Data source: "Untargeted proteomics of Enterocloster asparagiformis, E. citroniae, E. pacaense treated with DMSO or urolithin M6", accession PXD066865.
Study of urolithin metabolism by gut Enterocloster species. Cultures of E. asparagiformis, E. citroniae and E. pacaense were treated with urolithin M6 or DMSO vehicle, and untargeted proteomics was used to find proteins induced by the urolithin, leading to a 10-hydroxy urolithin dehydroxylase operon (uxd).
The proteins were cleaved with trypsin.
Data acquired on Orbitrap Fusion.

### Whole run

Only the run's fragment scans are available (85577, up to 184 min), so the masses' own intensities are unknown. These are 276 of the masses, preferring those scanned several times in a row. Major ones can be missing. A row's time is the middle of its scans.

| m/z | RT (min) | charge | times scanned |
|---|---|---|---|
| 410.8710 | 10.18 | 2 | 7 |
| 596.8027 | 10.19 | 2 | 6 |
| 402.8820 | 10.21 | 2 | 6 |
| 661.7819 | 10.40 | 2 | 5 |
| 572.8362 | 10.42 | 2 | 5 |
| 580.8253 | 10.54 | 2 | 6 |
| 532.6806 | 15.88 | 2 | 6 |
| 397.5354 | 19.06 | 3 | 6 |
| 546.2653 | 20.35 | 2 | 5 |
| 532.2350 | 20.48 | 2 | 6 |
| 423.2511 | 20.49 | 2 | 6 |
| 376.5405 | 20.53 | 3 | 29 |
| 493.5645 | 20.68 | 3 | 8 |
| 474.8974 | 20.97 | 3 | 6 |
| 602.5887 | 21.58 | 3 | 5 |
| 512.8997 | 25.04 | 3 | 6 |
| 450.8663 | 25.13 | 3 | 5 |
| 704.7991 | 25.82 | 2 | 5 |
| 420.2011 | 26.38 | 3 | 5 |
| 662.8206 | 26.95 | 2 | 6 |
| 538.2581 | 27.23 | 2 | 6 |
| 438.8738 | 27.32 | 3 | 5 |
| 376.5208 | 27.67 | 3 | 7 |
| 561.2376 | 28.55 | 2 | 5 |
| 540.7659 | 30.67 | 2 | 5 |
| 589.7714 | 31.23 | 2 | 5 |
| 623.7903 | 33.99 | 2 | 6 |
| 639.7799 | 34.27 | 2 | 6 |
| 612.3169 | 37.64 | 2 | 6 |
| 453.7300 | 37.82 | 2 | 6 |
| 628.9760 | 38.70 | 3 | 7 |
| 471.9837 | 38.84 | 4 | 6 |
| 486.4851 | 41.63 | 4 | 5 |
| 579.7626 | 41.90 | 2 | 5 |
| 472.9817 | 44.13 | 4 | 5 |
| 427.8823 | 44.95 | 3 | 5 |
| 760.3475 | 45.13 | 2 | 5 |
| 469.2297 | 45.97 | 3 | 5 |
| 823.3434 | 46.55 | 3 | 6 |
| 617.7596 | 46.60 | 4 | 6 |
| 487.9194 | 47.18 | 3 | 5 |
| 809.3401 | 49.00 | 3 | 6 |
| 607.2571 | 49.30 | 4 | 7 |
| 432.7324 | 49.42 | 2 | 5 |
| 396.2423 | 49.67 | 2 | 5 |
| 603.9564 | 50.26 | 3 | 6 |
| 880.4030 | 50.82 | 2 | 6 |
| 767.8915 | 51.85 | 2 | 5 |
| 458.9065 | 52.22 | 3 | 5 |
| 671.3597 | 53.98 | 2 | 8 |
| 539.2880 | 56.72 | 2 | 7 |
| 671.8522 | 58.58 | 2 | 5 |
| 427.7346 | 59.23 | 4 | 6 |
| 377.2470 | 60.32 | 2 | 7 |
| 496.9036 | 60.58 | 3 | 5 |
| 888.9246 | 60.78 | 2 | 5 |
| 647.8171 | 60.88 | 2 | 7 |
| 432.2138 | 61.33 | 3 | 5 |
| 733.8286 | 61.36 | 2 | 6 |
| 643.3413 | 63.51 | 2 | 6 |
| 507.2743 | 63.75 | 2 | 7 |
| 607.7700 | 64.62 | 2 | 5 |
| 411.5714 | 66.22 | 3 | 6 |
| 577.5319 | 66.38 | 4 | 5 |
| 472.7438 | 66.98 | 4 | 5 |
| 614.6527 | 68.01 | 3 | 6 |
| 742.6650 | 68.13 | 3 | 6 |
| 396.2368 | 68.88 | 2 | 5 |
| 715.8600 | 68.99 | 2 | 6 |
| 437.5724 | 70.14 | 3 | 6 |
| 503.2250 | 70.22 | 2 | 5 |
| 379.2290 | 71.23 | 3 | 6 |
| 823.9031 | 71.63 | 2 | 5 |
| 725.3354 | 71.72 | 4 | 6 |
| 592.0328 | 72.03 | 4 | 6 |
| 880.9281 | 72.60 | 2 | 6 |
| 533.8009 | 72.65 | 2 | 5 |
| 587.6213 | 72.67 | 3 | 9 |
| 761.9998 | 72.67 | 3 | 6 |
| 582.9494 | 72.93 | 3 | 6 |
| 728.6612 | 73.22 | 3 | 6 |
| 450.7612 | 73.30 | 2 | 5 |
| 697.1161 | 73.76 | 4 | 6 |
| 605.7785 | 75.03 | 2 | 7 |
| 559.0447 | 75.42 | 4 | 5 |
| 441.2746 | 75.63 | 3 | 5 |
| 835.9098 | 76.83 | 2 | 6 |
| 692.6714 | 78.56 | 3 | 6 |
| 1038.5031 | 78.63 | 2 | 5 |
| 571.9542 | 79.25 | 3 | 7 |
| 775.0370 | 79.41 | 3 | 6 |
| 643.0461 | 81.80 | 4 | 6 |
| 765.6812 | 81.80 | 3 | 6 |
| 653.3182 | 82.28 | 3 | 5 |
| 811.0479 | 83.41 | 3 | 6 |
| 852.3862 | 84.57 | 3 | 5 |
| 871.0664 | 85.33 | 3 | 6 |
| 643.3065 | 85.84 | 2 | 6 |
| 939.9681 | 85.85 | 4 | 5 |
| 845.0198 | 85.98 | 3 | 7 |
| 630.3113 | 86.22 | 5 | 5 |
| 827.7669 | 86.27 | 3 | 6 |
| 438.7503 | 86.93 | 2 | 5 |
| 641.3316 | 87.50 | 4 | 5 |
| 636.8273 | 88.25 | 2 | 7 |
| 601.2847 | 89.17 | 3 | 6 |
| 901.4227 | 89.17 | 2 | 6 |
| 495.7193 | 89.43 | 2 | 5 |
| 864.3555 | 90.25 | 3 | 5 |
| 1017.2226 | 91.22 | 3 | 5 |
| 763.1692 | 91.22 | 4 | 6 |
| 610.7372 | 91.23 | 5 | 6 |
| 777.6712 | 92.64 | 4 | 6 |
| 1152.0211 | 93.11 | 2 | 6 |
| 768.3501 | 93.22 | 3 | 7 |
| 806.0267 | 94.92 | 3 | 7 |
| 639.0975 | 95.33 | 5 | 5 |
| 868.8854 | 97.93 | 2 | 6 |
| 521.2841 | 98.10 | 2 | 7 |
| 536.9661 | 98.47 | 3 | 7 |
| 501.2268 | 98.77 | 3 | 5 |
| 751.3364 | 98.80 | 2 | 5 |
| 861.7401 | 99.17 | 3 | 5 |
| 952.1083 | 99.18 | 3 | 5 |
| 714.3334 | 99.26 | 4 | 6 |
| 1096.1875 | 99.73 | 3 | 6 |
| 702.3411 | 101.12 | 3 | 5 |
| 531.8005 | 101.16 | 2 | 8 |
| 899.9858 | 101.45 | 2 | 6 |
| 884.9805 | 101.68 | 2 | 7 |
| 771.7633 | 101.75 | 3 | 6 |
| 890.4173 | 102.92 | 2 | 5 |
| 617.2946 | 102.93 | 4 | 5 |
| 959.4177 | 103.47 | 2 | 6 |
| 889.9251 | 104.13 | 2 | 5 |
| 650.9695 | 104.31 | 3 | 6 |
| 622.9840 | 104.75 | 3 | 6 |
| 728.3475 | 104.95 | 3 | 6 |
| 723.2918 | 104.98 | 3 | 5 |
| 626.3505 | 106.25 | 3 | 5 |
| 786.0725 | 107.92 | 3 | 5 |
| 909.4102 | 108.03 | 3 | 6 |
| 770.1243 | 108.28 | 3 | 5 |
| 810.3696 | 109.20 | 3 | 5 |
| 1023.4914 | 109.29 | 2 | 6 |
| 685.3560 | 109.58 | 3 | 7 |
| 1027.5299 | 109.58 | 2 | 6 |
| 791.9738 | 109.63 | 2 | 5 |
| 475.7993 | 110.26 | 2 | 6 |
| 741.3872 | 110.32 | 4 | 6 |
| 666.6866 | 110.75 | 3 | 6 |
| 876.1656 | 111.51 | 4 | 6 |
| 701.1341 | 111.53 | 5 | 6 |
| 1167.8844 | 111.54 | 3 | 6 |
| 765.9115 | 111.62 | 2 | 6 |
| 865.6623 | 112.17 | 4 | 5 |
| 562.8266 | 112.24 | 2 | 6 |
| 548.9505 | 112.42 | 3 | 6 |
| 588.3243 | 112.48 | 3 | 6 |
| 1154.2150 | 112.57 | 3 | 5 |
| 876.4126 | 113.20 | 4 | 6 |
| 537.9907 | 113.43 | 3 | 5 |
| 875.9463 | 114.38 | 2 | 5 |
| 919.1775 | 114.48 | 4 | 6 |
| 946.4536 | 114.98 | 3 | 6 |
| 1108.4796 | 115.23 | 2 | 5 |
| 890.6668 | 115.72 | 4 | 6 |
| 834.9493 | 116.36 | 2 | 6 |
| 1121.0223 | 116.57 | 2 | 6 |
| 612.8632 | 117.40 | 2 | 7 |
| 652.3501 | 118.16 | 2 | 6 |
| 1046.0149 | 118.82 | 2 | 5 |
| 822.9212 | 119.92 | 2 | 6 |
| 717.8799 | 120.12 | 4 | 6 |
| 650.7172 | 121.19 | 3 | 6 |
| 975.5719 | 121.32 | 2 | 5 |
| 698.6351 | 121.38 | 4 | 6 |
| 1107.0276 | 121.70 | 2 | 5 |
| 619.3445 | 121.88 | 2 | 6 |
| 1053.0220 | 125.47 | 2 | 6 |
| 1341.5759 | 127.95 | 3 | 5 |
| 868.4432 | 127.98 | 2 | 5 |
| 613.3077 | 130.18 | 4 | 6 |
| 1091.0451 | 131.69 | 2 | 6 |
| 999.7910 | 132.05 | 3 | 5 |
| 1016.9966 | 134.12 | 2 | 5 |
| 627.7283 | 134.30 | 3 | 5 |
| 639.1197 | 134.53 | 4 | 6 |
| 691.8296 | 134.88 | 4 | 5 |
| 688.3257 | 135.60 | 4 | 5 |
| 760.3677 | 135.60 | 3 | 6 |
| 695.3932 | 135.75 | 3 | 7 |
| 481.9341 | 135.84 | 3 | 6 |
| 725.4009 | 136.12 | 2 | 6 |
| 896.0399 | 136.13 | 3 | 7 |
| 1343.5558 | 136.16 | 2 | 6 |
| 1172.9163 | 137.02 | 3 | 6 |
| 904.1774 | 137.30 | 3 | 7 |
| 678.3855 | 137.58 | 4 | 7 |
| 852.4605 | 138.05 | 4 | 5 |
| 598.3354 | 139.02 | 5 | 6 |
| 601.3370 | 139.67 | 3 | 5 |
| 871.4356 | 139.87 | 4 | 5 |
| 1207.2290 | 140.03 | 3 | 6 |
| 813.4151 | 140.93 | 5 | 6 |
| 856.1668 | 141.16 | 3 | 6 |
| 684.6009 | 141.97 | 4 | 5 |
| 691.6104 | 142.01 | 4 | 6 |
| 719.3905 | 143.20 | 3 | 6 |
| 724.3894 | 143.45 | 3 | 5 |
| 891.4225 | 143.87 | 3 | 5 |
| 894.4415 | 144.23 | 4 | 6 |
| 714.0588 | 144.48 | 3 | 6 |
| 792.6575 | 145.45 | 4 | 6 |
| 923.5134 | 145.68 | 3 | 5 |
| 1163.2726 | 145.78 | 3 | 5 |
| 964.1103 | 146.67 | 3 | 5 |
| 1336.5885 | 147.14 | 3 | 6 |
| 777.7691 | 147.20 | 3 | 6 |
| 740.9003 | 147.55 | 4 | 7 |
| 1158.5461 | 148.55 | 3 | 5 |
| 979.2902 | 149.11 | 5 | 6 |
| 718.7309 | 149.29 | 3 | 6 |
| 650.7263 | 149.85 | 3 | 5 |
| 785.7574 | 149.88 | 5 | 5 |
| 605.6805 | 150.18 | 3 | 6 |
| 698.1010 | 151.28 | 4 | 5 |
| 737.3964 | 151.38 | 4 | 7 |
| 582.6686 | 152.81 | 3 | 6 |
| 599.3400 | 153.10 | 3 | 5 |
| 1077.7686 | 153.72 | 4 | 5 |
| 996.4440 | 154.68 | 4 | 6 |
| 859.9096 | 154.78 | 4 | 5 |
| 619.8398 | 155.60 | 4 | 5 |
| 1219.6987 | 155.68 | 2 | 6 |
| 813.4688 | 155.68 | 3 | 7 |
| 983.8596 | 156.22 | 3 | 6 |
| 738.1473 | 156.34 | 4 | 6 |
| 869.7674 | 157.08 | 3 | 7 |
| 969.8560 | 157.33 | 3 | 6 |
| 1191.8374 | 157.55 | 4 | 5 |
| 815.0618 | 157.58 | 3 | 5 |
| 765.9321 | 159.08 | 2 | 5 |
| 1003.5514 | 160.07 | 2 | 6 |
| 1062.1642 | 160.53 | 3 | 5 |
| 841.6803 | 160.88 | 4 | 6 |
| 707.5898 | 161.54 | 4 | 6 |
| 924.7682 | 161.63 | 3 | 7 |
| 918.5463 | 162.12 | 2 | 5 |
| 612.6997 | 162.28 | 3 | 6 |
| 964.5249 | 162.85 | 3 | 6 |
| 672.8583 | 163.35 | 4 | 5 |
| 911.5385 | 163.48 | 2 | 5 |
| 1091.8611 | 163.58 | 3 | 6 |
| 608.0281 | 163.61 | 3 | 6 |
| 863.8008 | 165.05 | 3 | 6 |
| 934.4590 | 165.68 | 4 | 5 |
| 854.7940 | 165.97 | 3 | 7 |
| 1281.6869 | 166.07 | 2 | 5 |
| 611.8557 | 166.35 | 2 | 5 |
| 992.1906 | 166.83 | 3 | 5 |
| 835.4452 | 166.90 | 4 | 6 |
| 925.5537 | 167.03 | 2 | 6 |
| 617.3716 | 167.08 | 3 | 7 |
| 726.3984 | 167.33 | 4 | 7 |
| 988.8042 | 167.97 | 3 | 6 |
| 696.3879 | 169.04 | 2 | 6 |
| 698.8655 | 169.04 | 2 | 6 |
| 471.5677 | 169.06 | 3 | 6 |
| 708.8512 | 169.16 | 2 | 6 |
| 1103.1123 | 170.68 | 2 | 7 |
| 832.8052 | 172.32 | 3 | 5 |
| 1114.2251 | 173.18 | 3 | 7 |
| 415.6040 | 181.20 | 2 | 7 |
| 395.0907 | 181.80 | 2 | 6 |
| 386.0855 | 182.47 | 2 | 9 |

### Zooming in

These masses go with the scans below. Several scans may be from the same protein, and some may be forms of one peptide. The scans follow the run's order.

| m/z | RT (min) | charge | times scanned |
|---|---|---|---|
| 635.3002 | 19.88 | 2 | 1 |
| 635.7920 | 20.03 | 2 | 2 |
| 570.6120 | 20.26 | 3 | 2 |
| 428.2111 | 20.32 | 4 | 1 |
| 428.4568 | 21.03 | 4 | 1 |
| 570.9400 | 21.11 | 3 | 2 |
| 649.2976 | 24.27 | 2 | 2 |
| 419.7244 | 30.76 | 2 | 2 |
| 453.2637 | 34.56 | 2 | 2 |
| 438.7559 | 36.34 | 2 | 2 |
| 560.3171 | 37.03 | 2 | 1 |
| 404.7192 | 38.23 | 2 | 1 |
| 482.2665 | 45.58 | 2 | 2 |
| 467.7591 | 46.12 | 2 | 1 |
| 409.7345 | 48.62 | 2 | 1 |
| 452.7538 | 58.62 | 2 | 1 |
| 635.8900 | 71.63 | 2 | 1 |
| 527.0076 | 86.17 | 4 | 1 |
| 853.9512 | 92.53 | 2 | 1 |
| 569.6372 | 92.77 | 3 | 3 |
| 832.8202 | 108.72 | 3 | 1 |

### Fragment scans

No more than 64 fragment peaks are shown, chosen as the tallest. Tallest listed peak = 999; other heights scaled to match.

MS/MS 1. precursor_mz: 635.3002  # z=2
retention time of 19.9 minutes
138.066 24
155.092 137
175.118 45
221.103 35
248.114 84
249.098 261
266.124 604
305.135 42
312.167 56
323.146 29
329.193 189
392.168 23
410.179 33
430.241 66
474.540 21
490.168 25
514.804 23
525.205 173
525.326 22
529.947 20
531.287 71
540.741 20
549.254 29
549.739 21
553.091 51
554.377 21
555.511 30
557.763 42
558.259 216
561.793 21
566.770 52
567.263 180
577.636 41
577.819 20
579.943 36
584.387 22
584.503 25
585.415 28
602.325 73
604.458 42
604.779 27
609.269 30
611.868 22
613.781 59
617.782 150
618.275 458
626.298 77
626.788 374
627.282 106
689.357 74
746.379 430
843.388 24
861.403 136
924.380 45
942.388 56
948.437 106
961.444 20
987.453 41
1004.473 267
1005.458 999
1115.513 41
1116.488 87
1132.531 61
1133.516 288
Explained peaks:
266.124 → b2
746.379 → y8
626.788 → precursor-NH3++
1004.473 → y11
249.098 → b2-NH3
558.259 → y12-NH3++
329.193 → y3
248.114 → b2-H2O
626.298 → precursor-H2O++
689.357 → y7
602.325 → y6
531.287 → y5
430.241 → y4
1132.531 → y12
312.167 → y3-NH3
566.770 → y12++
175.118 → y1
924.380 → b10-NH3
305.135 → b3-H2O
557.763 → y12-H2O++
1115.513 → y12-NH3
987.453 → y11-NH3
410.179 → b4
323.146 → b3
843.388 → y9-NH3
392.168 → b4-H2O
Best candidate: HQGSNGSATTPGR [99%]

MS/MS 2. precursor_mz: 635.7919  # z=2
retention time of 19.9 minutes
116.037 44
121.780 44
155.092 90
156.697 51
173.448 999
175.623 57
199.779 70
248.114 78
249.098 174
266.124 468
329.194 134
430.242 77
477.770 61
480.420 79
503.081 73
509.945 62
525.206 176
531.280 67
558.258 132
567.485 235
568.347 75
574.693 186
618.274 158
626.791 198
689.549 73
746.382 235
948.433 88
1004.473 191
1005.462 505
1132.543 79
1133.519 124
Compared with scan 1, this peptide measures about 0.98 Da heavier. Recurring here: scan 1's b2, y3, y4 and y8. Shifted by that mass: scan 1's y11 to 1005.462, y12 to 1133.519.
Explained peaks:
1005.462 → y11
266.124 → b2
746.382 → y8
626.791 → precursor-H2O++
525.206 → b5
249.098 → b2-NH3
329.194 → y3
558.258 → y12-H2O++
1133.519 → y12
948.433 → y10
248.114 → b2-H2O
430.242 → y4
Best candidate: HQGSN[Deamidated]GSATTPGR [98%]

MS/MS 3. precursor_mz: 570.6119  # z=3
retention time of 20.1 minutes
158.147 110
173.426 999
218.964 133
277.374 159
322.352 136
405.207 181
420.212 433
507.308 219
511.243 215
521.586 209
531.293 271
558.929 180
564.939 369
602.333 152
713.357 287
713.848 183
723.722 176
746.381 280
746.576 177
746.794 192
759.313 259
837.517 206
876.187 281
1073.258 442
Against scan 1, this peptide measures about 440.23 Da heavier. Shared peaks include that scan's y5, y6 and y8.
Explained peaks:
564.939 → precursor-NH3+++
713.357 → y14++
746.381 → y8
531.293 → y5
511.243 → b9++
602.333 → y6
Best candidate: FHRHQGSNGSATTPGR [90%]

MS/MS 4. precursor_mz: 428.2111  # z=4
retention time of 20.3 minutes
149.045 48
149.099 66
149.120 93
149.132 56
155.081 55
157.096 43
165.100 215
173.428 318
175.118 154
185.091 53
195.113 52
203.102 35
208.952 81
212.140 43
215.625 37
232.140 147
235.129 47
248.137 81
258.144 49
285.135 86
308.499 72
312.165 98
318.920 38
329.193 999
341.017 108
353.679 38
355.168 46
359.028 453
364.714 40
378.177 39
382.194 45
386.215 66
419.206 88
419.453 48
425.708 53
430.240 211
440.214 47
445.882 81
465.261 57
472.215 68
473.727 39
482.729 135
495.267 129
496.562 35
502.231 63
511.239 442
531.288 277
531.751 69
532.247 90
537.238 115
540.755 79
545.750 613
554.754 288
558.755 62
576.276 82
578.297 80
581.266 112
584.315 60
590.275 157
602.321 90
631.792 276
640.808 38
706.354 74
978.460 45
Same neutral mass as scan 3, in a different charge state and at about the same time. Shared peaks include that scan's b9++, y5 and y6.
Explained peaks:
329.193 → y3
545.750 → b10-H2O++
511.239 → b9++
554.754 → b10++
531.288 → y5
631.792 → b12-H2O++
165.100 → y3++
430.240 → y4
590.275 → b11++
175.118 → y1
232.140 → y2
482.729 → b8++
581.266 → b11-H2O++
312.165 → y3-NH3
602.321 → y6
285.135 → b2
578.297 → b4
706.354 → b5
502.231 → b9-H2O++
584.315 → y6-H2O
155.081 → PG internal
185.091 → TT-H2O internal
425.708 → b7++
382.194 → b6++
473.727 → b8-H2O++
353.679 → b5++
215.625 → y4++
203.102 → TT internal
Best candidate: FHRHQGSNGSATTPGR [99%]

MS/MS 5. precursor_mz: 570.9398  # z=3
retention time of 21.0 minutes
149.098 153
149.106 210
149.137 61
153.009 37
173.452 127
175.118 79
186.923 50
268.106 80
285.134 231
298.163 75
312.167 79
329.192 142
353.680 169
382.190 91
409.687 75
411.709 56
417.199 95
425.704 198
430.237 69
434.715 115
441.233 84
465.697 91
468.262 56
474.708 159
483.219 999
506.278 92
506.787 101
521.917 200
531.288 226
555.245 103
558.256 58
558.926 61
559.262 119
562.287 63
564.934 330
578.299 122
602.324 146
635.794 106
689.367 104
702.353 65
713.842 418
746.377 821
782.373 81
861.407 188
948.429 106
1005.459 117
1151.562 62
Against scan 4, the neutral mass is about 0.98 Da heavier. The peaks in common include scan 4's b5++, b6++, b7++, y1, y3, y4, y5 and y6. Shifted by that mass, divided by the ion's charge: that scan's b8++ to 483.219, b10++ to 555.245.
Explained peaks:
483.219 → b8++
746.377 → y8
713.842 → y14++
564.934 → precursor-H2O+++
285.134 → b2
531.288 → y5
521.917 → y15+++
425.704 → b7++
861.407 → y9
353.680 → b5++
474.708 → b8-NH3++
602.324 → y6
329.192 → y3
578.299 → b4
1005.459 → y11
635.794 → y13++
948.429 → y10
555.245 → b10++
382.190 → b6++
441.233 → b3
782.373 → y15++
175.118 → y1
312.167 → y3-NH3
430.237 → y4
558.256 → y12-H2O++
Best candidate: FHRHQGSN[Deamidated]GSATTPGR [99%]

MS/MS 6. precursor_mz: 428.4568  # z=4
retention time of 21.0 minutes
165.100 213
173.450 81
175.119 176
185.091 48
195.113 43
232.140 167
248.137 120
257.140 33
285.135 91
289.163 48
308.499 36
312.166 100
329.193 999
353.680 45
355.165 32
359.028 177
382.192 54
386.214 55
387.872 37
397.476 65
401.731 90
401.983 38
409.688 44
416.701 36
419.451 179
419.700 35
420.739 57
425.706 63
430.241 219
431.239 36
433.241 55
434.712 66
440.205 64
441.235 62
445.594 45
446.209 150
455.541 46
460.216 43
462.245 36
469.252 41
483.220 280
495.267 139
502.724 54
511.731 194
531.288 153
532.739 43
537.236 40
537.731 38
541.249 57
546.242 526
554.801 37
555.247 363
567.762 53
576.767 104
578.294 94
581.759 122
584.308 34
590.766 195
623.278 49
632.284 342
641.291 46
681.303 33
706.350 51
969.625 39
Same neutral mass as scan 5, at another charge and at about the same time. Recurring here: that scan's b6++, b7++, b8++, b10++, y1, y3, y4 and y5.
Explained peaks:
329.193 → y3
546.242 → b10-H2O++
555.247 → b10++
632.284 → b12-H2O++
483.220 → b8++
430.241 → y4
165.100 → y3++
590.766 → b11++
511.731 → b9++
175.119 → y1
232.140 → y2
531.288 → y5
581.759 → b11-H2O++
312.166 → y3-NH3
578.294 → b4
285.135 → b2
425.706 → b7++
441.235 → b3
382.192 → b6++
502.724 → b9-H2O++
706.350 → b5
641.291 → b12++
353.680 → b5++
416.701 → b7-H2O++
257.140 → a2
Best candidate: FHRHQGSN[Deamidated]GSATTPGR [98%]

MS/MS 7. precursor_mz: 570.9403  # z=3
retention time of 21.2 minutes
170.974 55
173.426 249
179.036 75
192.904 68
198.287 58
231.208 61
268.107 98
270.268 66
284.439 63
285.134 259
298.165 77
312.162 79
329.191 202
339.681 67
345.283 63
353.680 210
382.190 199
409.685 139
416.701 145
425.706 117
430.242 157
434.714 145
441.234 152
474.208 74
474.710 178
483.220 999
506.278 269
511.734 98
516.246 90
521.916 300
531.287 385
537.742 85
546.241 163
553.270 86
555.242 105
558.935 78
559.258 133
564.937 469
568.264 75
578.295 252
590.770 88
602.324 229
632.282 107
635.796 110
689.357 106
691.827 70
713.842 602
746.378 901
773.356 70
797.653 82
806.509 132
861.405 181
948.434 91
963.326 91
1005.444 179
The same neutral mass as scan 6, at another charge and at about the same time. The peaks in common include scan 6's b7++, b8++, b9++, b10++, b11++, y3, y4 and y5.
Explained peaks:
483.220 → b8++
746.378 → y8
713.842 → y14++
564.937 → precursor-H2O+++
531.287 → y5
521.916 → y15+++
285.134 → b2
578.295 → b4
602.324 → y6
353.680 → b5++
329.191 → y3
382.190 → b6++
861.405 → y9
474.710 → b8-NH3++
546.241 → b10-H2O++
430.242 → y4
441.234 → b3
416.701 → b7-H2O++
425.706 → b7++
635.796 → y13++
632.282 → b12-H2O++
689.357 → y7
555.242 → b10++
511.734 → b9++
948.434 → y10
590.770 → b11++
312.162 → y3-NH3
Best candidate: FHRHQGSN[Deamidated]GSATTPGR [99%]

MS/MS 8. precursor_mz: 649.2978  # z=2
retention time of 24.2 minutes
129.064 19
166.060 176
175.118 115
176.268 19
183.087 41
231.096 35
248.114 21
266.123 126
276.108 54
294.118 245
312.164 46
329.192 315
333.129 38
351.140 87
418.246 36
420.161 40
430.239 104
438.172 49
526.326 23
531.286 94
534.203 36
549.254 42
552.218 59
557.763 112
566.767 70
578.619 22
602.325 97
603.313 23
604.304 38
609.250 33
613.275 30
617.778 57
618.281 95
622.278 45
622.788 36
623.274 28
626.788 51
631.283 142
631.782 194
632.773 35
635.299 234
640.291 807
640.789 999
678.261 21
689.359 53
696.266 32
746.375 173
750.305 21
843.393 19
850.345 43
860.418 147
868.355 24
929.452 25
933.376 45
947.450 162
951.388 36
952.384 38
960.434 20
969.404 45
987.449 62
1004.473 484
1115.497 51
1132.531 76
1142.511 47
Relative to scan 1, this peptide measures about 28.00 Da heavier. The peaks in common include that scan's y4, y5, y6, y7, y8, y11, y12 and y12++. Moved by the same mass: that scan's b2 to 294.118, b3 to 351.140, b4 to 438.172.
Explained peaks:
640.789 → precursor-NH3++
640.291 → precursor-H2O++
1004.473 → y11
329.192 → y3
294.118 → b2
166.060 → b1
746.375 → y8
947.450 → y10
860.418 → y9
266.123 → a2
175.118 → y1
557.763 → y12-H2O++
430.239 → y4
602.325 → y6
531.286 → y5
351.140 → b3
1132.531 → y12
566.767 → y12++
987.449 → y11-NH3
552.218 → b5
276.108 → b2-H2O
689.359 → y7
1115.497 → y12-NH3
438.172 → b4
312.164 → y3-NH3
969.404 → b10
850.345 → b9-H2O
420.161 → b4-H2O
952.384 → b10-H2O iso1
333.129 → b3-H2O
951.388 → b10-H2O
534.203 → b5-H2O
696.266 → b7
868.355 → b9
678.261 → b7-H2O
843.393 → y9-NH3
Best candidate: [Formyl]-HQGSNGSATTPGR [90%]

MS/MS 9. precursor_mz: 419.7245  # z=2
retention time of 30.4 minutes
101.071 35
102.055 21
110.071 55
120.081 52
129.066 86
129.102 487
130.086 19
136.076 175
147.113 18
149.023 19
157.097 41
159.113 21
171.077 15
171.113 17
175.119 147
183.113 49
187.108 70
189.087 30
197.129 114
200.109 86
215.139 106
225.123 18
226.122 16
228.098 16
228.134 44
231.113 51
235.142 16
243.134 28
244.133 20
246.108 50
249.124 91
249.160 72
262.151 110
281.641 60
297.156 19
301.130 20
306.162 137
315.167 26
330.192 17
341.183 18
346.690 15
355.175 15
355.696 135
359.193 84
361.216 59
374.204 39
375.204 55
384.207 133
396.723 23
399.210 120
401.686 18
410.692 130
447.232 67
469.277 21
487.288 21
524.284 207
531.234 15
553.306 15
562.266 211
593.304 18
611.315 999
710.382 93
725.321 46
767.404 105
Explained peaks:
611.315 → y4
129.102 → GV-CO internal
524.284 → y3
136.076 → Imm-Y
175.119 → y1
306.162 → y4++
355.696 → y5++
384.207 → y6++
767.404 → y6
710.382 → y5
129.066 → b2
187.108 → VS internal
361.216 → y2
375.204 → y6-H2O++
228.134 → b3
157.097 → GV internal
101.071 → a2
315.167 → b4
159.113 → VS-CO internal
297.156 → b4-H2O
593.304 → y4-H2O
346.690 → y5-H2O++
Best candidate: AGVSYK[Carboxymethyl]R [75%]

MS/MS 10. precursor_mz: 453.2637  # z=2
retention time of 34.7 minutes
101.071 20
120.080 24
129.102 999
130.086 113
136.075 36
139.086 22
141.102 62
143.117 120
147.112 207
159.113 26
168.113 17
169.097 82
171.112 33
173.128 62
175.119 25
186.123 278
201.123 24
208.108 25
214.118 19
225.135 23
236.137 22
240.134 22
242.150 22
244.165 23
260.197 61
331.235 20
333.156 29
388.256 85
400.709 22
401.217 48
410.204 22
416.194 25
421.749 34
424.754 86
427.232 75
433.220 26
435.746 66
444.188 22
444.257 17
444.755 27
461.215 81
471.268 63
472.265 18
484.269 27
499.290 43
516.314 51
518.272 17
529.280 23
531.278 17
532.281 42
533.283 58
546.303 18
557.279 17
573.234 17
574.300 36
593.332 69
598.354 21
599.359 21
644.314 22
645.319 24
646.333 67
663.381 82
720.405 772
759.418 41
Explained peaks:
129.102 → y1-H2O
720.405 → y7
186.123 → b2
147.112 → y1
130.086 → y1-NH3
424.754 → y8++
388.256 → y4
169.097 → b2-NH3
663.381 → y6
646.333 → b7
260.197 → y2
516.314 → y5
499.290 → y5-NH3
759.418 → b8
333.156 → GFQ internal
444.755 → precursor-NH3++
120.080 → Imm-F
225.135 → b3-H2O
242.150 → GAI internal
331.235 → y3
101.071 → Imm-Q
557.279 → b6-H2O
168.113 → b2-H2O
444.257 → precursor-H2O++
518.272 → b5
Best candidate: GKGFQGAIK [99%]

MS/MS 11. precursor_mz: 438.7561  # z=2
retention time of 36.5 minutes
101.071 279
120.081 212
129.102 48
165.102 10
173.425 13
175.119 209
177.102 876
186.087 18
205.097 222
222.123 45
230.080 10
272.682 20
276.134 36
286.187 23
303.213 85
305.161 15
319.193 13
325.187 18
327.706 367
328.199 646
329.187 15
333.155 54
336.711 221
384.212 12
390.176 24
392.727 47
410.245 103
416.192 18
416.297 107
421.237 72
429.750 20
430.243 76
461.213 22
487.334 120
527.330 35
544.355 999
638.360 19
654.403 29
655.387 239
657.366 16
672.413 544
Explained peaks:
544.355 → y5
177.102 → a2
328.199 → y6-NH3++
672.413 → y6
101.071 → Imm-Q
655.387 → y6-NH3
205.097 → b2
336.711 → y6++
120.081 → Imm-F
175.119 → y1
487.334 → y4
416.297 → y3
410.245 → y7++
303.213 → y2
430.243 → precursor-NH3++
333.155 → b3
276.134 → FQ internal
527.330 → y5-NH3
390.176 → b4
286.187 → y2-NH3
461.213 → b5
429.750 → precursor-H2O++
272.682 → y5++
186.087 → QG internal
305.161 → a3
Best candidate: GFQGAIKR [99%]

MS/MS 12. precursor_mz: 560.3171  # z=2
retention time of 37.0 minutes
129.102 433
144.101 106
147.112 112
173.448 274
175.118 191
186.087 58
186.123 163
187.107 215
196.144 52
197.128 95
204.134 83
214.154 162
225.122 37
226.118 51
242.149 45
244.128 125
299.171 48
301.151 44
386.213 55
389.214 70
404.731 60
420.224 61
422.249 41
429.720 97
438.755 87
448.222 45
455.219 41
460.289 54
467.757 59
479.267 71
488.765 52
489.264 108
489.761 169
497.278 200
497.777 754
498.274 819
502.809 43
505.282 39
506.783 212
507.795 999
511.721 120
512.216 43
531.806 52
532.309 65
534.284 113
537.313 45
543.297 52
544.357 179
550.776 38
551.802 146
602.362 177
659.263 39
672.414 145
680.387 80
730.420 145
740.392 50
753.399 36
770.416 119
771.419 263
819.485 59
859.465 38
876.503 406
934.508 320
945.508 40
Compared with scan 11, this peptide measures about 243.12 Da heavier. The peaks in common include scan 11's y1, y5 and y6. Moved by the same mass, divided by the ion's charge: scan 11's b2 to 448.222 (b4 here), y7++ to 531.806 (y9++ here).
Explained peaks:
876.503 → y8
175.118 → y1
544.357 → y5
551.802 → precursor-NH3++
672.414 → y6
244.128 → b2
438.755 → y8++
532.309 → y9++ iso1
420.224 → a4
819.485 → y7
531.806 → y9++
226.118 → b2-H2O
448.222 → b4
301.151 → b3
945.508 → b9
859.465 → y8-NH3
Best candidate: GK[Carboxymethyl]GFQGAIKR [75%]

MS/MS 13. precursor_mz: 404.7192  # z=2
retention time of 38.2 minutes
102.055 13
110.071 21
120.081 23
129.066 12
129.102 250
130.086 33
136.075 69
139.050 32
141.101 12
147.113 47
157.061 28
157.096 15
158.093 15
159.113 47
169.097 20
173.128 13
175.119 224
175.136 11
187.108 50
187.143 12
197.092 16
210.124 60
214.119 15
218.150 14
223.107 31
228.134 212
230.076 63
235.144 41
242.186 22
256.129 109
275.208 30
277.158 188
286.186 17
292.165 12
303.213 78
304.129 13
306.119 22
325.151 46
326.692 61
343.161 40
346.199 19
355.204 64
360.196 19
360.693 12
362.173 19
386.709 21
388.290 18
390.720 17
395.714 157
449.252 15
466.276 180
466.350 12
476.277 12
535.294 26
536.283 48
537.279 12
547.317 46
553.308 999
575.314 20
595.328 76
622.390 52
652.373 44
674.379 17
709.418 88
Explained peaks:
553.308 → y4
129.102 → GV-CO internal
175.119 → y1
228.134 → a3
277.158 → y4++
466.276 → y3
395.714 → precursor-H2O++
256.129 → b3
303.213 → y2
136.075 → Imm-Y
355.204 → y6++
326.692 → y5++
187.108 → VS internal
536.283 → y4-NH3
159.113 → VS-CO internal
325.151 → b4-H2O
652.373 → y5
343.161 → b4
139.050 → b2-H2O
157.061 → b2
535.294 → y4-H2O
169.097 → VS-H2O internal
346.199 → y6-H2O++
286.186 → y2-NH3
158.093 → y1-NH3
157.096 → GV internal
449.252 → y3-NH3
292.165 → YK internal
129.066 → a2
Best candidate: [Formyl]-AGVSYKR [90%]

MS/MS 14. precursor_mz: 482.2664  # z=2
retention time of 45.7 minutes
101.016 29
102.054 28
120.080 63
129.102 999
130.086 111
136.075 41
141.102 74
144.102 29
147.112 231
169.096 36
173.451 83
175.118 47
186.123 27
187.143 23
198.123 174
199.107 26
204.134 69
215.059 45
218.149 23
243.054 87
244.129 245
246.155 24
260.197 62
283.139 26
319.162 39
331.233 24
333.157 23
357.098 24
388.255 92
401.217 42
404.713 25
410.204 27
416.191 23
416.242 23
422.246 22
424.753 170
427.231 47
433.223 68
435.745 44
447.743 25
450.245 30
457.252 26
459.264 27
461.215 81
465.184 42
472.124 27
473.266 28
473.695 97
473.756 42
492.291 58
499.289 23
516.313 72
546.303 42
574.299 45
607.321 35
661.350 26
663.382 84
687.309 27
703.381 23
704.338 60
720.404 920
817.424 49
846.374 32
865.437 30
Relative to scan 10, this peptide measures about 58.01 Da heavier. The peaks in common include that scan's y1, y2, y3, y4, y5, y6 and y7. Shifted by that mass: scan 10's b2 to 244.129, b7 to 704.338, b8 to 817.424.
Explained peaks:
129.102 → y1-H2O
720.404 → y7
244.129 → b2
147.112 → y1
130.086 → y1-NH3
388.255 → y4
663.382 → y6
516.313 → y5
120.080 → Imm-F
260.197 → y2
704.338 → b7
817.424 → b8
473.756 → precursor-NH3++
473.266 → precursor-H2O++
687.309 → b7-NH3
283.139 → b3-H2O
331.233 → y3
333.157 → GFQ internal
499.289 → y5-NH3
703.381 → y7-NH3
Best candidate: GK[Carboxymethyl]GFQGAIK [65%]

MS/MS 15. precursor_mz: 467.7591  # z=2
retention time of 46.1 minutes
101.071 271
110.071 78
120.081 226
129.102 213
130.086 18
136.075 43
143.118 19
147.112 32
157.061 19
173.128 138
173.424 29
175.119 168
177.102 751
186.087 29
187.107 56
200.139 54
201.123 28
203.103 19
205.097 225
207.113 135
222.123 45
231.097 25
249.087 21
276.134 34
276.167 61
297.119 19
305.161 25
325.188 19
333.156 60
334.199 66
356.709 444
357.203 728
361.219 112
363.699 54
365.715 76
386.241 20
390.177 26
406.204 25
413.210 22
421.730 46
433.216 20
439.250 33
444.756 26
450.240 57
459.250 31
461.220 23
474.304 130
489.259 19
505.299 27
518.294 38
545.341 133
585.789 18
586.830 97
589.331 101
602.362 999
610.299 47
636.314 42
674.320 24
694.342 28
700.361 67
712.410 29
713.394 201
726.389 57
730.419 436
Relative to scan 11, this peptide measures about 58.01 Da heavier. The peaks in common include that scan's b2, b3, b4 and y1. Shifted by that mass: scan 11's y2 to 361.219, y3 to 474.304, y4 to 545.341, y5 to 602.362, y6 to 730.419.
Explained peaks:
602.362 → y5
177.102 → a2
357.203 → y6-NH3++
730.419 → y6
101.071 → Imm-Q
120.081 → Imm-F
205.097 → b2
713.394 → y6-NH3
175.119 → y1
545.341 → y4
474.304 → y3
361.219 → y2
365.715 → y6++
333.156 → b3
276.134 → FQ internal
439.250 → y7++
459.250 → precursor-NH3++
186.087 → QG internal
390.177 → b4
305.161 → a3
Best candidate: GFQGAIK[Carboxymethyl]R [75%]

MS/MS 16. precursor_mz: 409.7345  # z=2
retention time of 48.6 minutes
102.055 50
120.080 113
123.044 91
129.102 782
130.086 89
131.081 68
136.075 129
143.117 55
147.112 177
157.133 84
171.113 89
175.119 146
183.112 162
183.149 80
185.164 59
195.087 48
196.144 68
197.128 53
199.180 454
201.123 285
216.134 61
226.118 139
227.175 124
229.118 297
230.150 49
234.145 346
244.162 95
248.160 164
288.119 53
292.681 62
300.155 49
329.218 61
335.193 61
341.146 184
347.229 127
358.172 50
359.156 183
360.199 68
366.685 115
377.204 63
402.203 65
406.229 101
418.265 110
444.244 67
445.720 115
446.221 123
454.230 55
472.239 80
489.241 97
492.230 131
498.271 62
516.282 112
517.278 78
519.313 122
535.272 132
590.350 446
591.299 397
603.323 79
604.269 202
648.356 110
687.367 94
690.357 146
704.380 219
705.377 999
Explained peaks:
705.377 → y7
129.102 → y1-H2O
590.350 → y6
234.145 → y2
229.118 → b2
201.123 → a2
359.156 → DATA internal
147.112 → y1
347.229 → y3
519.313 → y5
418.265 → y4
687.367 → y7-H2O
130.086 → y1-NH3
472.239 → b5
444.244 → a5
216.134 → y2-H2O
329.218 → y3-H2O
454.230 → b5-H2O
288.119 → DAT internal
300.155 → b3
Best candidate: IDATAISK [99%]

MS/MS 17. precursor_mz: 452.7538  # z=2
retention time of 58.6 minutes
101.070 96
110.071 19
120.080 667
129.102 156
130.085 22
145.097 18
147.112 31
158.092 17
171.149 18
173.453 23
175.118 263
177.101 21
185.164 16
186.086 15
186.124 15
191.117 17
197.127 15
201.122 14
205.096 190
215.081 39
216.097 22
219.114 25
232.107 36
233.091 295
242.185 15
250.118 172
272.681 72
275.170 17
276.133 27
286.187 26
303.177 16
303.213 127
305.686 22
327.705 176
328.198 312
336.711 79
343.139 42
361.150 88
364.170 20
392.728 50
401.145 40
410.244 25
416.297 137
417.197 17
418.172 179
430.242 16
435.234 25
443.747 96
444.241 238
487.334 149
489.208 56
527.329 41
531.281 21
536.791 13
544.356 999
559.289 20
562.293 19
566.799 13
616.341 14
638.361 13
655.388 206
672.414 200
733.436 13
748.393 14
Compared with scan 11, this peptide measures about 28.00 Da heavier. Shared peaks include scan 11's y2, y3, y4, y5, y5++, y6, y6++ and y7++. Moved by the same mass: scan 11's b2 to 233.091, b3 to 361.150, b4 to 418.172, b5 to 489.208.
Explained peaks:
544.356 → y5
120.080 → Imm-F
328.198 → y6-NH3++
233.091 → b2
175.118 → y1
444.241 → precursor-NH3++
655.388 → y6-NH3
672.414 → y6
205.096 → a2
418.172 → b4
487.334 → y4
416.297 → y3
303.213 → y2
443.747 → precursor-H2O++
101.070 → Imm-Q
361.150 → b3
336.711 → y6++
272.681 → y5++
489.208 → b5
343.139 → b3-H2O
527.329 → y5-NH3
401.145 → b4-NH3
215.081 → b2-H2O
276.133 → FQ internal
286.187 → y2-NH3
410.244 → y7++
158.092 → y1-NH3
186.086 → QG internal
242.185 → IK internal
Best candidate: [Formyl]-GFQGAIKR [90%]

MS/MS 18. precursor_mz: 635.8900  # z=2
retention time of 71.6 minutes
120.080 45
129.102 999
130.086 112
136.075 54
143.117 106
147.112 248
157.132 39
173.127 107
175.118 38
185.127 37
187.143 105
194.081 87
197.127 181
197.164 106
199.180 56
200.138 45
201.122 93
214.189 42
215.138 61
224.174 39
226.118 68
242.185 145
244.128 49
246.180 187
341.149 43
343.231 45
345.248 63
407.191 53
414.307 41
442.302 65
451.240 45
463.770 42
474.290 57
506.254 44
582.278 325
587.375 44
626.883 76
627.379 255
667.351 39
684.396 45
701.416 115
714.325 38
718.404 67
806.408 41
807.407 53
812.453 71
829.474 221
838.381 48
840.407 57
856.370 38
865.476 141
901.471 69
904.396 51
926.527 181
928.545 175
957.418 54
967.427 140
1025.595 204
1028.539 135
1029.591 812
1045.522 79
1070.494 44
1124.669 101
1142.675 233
Explained peaks:
129.102 → y1-H2O
1029.591 → y9
627.379 → precursor-NH3++
147.112 → y1
1142.675 → y10
829.474 → y7
1025.595 → b9
246.180 → y2
926.527 → b8
197.127 → IT-H2O internal
928.545 → y8
242.185 → b2
701.416 → y6
130.086 → y1-NH3
173.127 → TV-CO internal
187.143 → IT-CO internal
1124.669 → b10
201.122 → TV internal
626.883 → precursor-H2O++
812.453 → y7-NH3
442.302 → b4
345.248 → y3
215.138 → IT internal
474.290 → y4
684.396 → b6
343.231 → b3
587.375 → y5
214.189 → a2
463.770 → b8++
414.307 → a4
224.174 → b2-H2O
Best candidate: KITVQNLEVVK [99%]

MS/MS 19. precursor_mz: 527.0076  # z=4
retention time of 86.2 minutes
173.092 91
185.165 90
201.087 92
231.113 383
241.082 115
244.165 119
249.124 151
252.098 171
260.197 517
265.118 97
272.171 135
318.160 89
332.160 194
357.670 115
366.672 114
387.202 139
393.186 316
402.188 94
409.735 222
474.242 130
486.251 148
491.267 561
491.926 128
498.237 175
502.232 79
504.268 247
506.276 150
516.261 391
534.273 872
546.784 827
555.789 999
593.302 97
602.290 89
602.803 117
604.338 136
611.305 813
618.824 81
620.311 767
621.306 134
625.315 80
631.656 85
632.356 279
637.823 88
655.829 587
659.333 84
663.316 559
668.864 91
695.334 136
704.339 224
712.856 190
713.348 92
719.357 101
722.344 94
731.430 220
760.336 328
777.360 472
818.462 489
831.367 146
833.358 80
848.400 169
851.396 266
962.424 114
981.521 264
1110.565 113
Explained peaks:
555.789 → y9++
534.273 → b4-H2O
546.784 → y9-H2O++
611.305 → y10-H2O++
620.311 → y10++
655.829 → y11++
491.267 → y8++
663.316 → b5-H2O
260.197 → y2
818.462 → y7
632.356 → y5
981.521 → y8
504.268 → y4
704.339 → y12-NH3++
409.735 → y7++
731.430 → y6
332.160 → b5-H2O++
712.856 → y12++
848.400 → b7-H2O
249.124 → a2
486.251 → y4-H2O
387.202 → b3-H2O
1110.565 → y9
201.087 → AE internal
173.092 → AE-CO internal
659.333 → y16+++
Best candidate: EFKFENAEEYSVKDEIK [99%]

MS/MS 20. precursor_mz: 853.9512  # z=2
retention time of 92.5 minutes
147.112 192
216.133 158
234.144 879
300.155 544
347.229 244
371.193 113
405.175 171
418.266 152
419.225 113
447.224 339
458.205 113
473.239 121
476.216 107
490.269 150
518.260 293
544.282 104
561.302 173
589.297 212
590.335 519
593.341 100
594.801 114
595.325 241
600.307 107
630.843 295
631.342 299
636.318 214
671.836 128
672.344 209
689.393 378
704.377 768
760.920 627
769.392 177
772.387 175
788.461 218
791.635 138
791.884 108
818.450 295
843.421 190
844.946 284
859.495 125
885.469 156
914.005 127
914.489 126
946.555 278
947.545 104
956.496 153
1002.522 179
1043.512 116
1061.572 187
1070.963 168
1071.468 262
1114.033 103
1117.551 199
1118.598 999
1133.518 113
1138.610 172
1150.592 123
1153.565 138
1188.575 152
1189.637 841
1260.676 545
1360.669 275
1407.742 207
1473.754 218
Relative to scan 16, this peptide measures about 888.43 Da heavier. Shared peaks include scan 16's y1, y2, y3 and y4. Moved by the same mass: that scan's b2 to 1117.551 (b11 here), b3 to 1188.575 (b12 here), b5 to 1360.669 (b14 here), y5 to 1407.742 (y14 here).
Explained peaks:
1118.598 → y11
234.144 → y2
1189.637 → y12
704.377 → y14++
760.920 → y15++
1260.676 → y13
300.155 → b3
447.224 → b4
631.342 → y13++ iso1
818.450 → y8
630.843 → y13++
518.260 → b5
844.946 → precursor-H2O++
946.555 → y9
1360.669 → b14
347.229 → y3
595.325 → y12++
1473.754 → b15
636.318 → b13-H2O++
589.297 → b6
1407.742 → y14
1117.551 → b11
147.112 → y1
1061.572 → y10
1002.522 → b10
772.387 → b16-NH3++
561.302 → a6
216.133 → y2-H2O
1188.575 → b12
418.266 → y4
490.269 → a5
671.836 → b14-H2O++
594.801 → b12++
419.225 → a4
Best candidate: ADIFAAGDKIDATAISK [99%]

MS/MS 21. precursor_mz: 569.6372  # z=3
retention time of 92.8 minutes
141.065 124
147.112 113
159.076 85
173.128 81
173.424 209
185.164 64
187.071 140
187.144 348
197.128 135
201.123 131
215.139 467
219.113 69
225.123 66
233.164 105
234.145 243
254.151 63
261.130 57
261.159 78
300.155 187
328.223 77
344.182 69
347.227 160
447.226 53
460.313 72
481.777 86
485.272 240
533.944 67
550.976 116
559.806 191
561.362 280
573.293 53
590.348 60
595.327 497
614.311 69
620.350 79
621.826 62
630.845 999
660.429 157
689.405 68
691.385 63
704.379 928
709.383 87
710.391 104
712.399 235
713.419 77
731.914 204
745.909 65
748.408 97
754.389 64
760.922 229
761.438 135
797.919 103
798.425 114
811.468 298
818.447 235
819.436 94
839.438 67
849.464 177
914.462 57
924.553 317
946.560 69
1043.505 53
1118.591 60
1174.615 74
The same neutral mass as scan 20, in a different charge state and at about the same time. The peaks in common include that scan's y3, y8, y9, y11, y12++, y13++, y14++ and y15++.
Explained peaks:
630.845 → y13++
704.379 → y14++
595.327 → y12++
234.145 → y2
818.447 → y8
760.922 → y15++
559.806 → y11++
300.155 → b3
347.227 → y3
187.071 → b2
201.123 → y4-NH3++
147.112 → y1
233.164 → IF-CO internal
159.076 → a2
261.159 → IF internal
946.560 → y9
219.113 → FA internal
344.182 → y7-H2O++
621.826 → y13-H2O++
1118.591 → y11
590.348 → y6
447.226 → b4
Best candidate: ADIFAAGDKIDATAISK [99%]

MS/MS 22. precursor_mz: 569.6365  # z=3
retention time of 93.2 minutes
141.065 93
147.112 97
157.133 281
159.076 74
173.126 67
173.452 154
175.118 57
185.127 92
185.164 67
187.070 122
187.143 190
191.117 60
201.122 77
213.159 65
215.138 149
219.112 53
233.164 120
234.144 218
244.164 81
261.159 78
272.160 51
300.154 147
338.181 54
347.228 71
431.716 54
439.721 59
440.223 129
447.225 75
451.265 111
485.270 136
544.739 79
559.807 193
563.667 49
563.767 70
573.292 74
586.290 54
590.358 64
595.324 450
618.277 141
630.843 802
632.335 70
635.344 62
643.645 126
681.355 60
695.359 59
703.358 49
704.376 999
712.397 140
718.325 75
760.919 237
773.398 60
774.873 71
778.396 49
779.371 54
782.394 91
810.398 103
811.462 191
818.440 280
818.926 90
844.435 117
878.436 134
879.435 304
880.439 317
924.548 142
The same neutral mass as scan 20, at another charge. Recurring here: that scan's b4, y1, y2, y3, y12++, y13++, y14++ and y15++.
Explained peaks:
704.376 → y14++
630.843 → y13++
595.324 → y12++
157.133 → AI-CO internal
818.440 → y16++
760.919 → y15++
234.144 → y2
559.807 → y11++
300.154 → b3
187.070 → b2
233.164 → IF-CO internal
147.112 → y1
185.127 → AI internal
261.159 → IF internal
201.122 → y4-NH3++
447.225 → b4
159.076 → a2
347.228 → y3
590.358 → y6
191.117 → FA-CO internal
586.290 → b12-NH3++
219.112 → FA internal
272.160 → a3
Best candidate: ADIFAAGDKIDATAISK [99%]

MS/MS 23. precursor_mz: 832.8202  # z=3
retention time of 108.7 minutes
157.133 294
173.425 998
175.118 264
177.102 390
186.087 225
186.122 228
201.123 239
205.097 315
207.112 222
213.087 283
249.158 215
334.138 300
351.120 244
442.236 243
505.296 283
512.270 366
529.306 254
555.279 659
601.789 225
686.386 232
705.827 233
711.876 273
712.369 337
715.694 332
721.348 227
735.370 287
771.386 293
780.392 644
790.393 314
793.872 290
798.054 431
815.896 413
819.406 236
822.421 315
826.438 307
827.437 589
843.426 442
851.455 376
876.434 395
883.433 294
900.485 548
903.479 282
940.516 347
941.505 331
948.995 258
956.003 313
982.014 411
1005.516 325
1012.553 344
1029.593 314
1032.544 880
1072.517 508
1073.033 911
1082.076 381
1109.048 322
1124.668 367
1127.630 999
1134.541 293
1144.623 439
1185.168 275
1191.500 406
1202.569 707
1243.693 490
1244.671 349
Explained peaks:
1127.630 → y20++
1243.693 → y11
1144.623 → y10
1124.668 → b10
1012.553 → b18++
1029.593 → y9
956.003 → b17++
686.386 → y12++
Best candidate: KITVQNLEVVKVDTDNNLILVK at M+1 [85%]

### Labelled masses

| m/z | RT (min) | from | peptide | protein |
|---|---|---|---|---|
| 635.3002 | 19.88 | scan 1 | HQGSNGSATTPGR | rplC |
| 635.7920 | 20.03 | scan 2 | HQGSN[Deamidated]GSATTPGR | rplC |
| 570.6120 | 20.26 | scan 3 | FHRHQGSNGSATTPGR | rplC |
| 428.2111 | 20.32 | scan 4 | FHRHQGSNGSATTPGR | rplC |
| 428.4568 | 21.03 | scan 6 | FHRHQGSN[Deamidated]GSATTPGR | rplC |
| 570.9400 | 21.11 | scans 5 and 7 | FHRHQGSN[Deamidated]GSATTPGR | rplC |
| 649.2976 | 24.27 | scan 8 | [Formyl]-HQGSNGSATTPGR | rplC |
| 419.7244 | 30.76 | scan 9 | AGVSYK[Carboxymethyl]R (uncertain) | rplC, if the peptide is right |
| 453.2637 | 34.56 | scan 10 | GKGFQGAIK | rplC |
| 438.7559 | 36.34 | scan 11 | GFQGAIKR | rplC |
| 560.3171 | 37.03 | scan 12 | GK[Carboxymethyl]GFQGAIKR (uncertain) | rplC, if the peptide is right |
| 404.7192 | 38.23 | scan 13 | [Formyl]-AGVSYKR | rplC |
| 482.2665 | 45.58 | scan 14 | GK[Carboxymethyl]GFQGAIK (uncertain) | rplC, if the peptide is right |
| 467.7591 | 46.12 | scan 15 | GFQGAIK[Carboxymethyl]R (uncertain) | rplC, if the peptide is right |
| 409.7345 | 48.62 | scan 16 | IDATAISK | rplC |
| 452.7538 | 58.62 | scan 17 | [Formyl]-GFQGAIKR | rplC |
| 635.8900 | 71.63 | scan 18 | KITVQNLEVVK | rplC |
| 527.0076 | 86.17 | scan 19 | EFKFENAEEYSVKDEIK | rplC |
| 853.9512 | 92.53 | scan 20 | ADIFAAGDKIDATAISK | rplC |
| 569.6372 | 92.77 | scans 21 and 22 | ADIFAAGDKIDATAISK | rplC |
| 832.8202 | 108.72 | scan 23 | KITVQNLEVVKVDTDNNLILVK at M+1 | rplC |

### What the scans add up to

- Scans 1, 2, 3, 4, 5, 6, 7, 8, 10, 11, 13, 16, 17, 18, 19, 20, 21, 22 and 23: 10 peptides of Large ribosomal subunit protein uL3 (rplC, A0ABV1D9G7, Enterocloster hominis). These scans cover residues 72-78, 82-125, 139-154 and 169-190 of its 211 residues. Scans 9, 12, 14 and 15 may belong here too.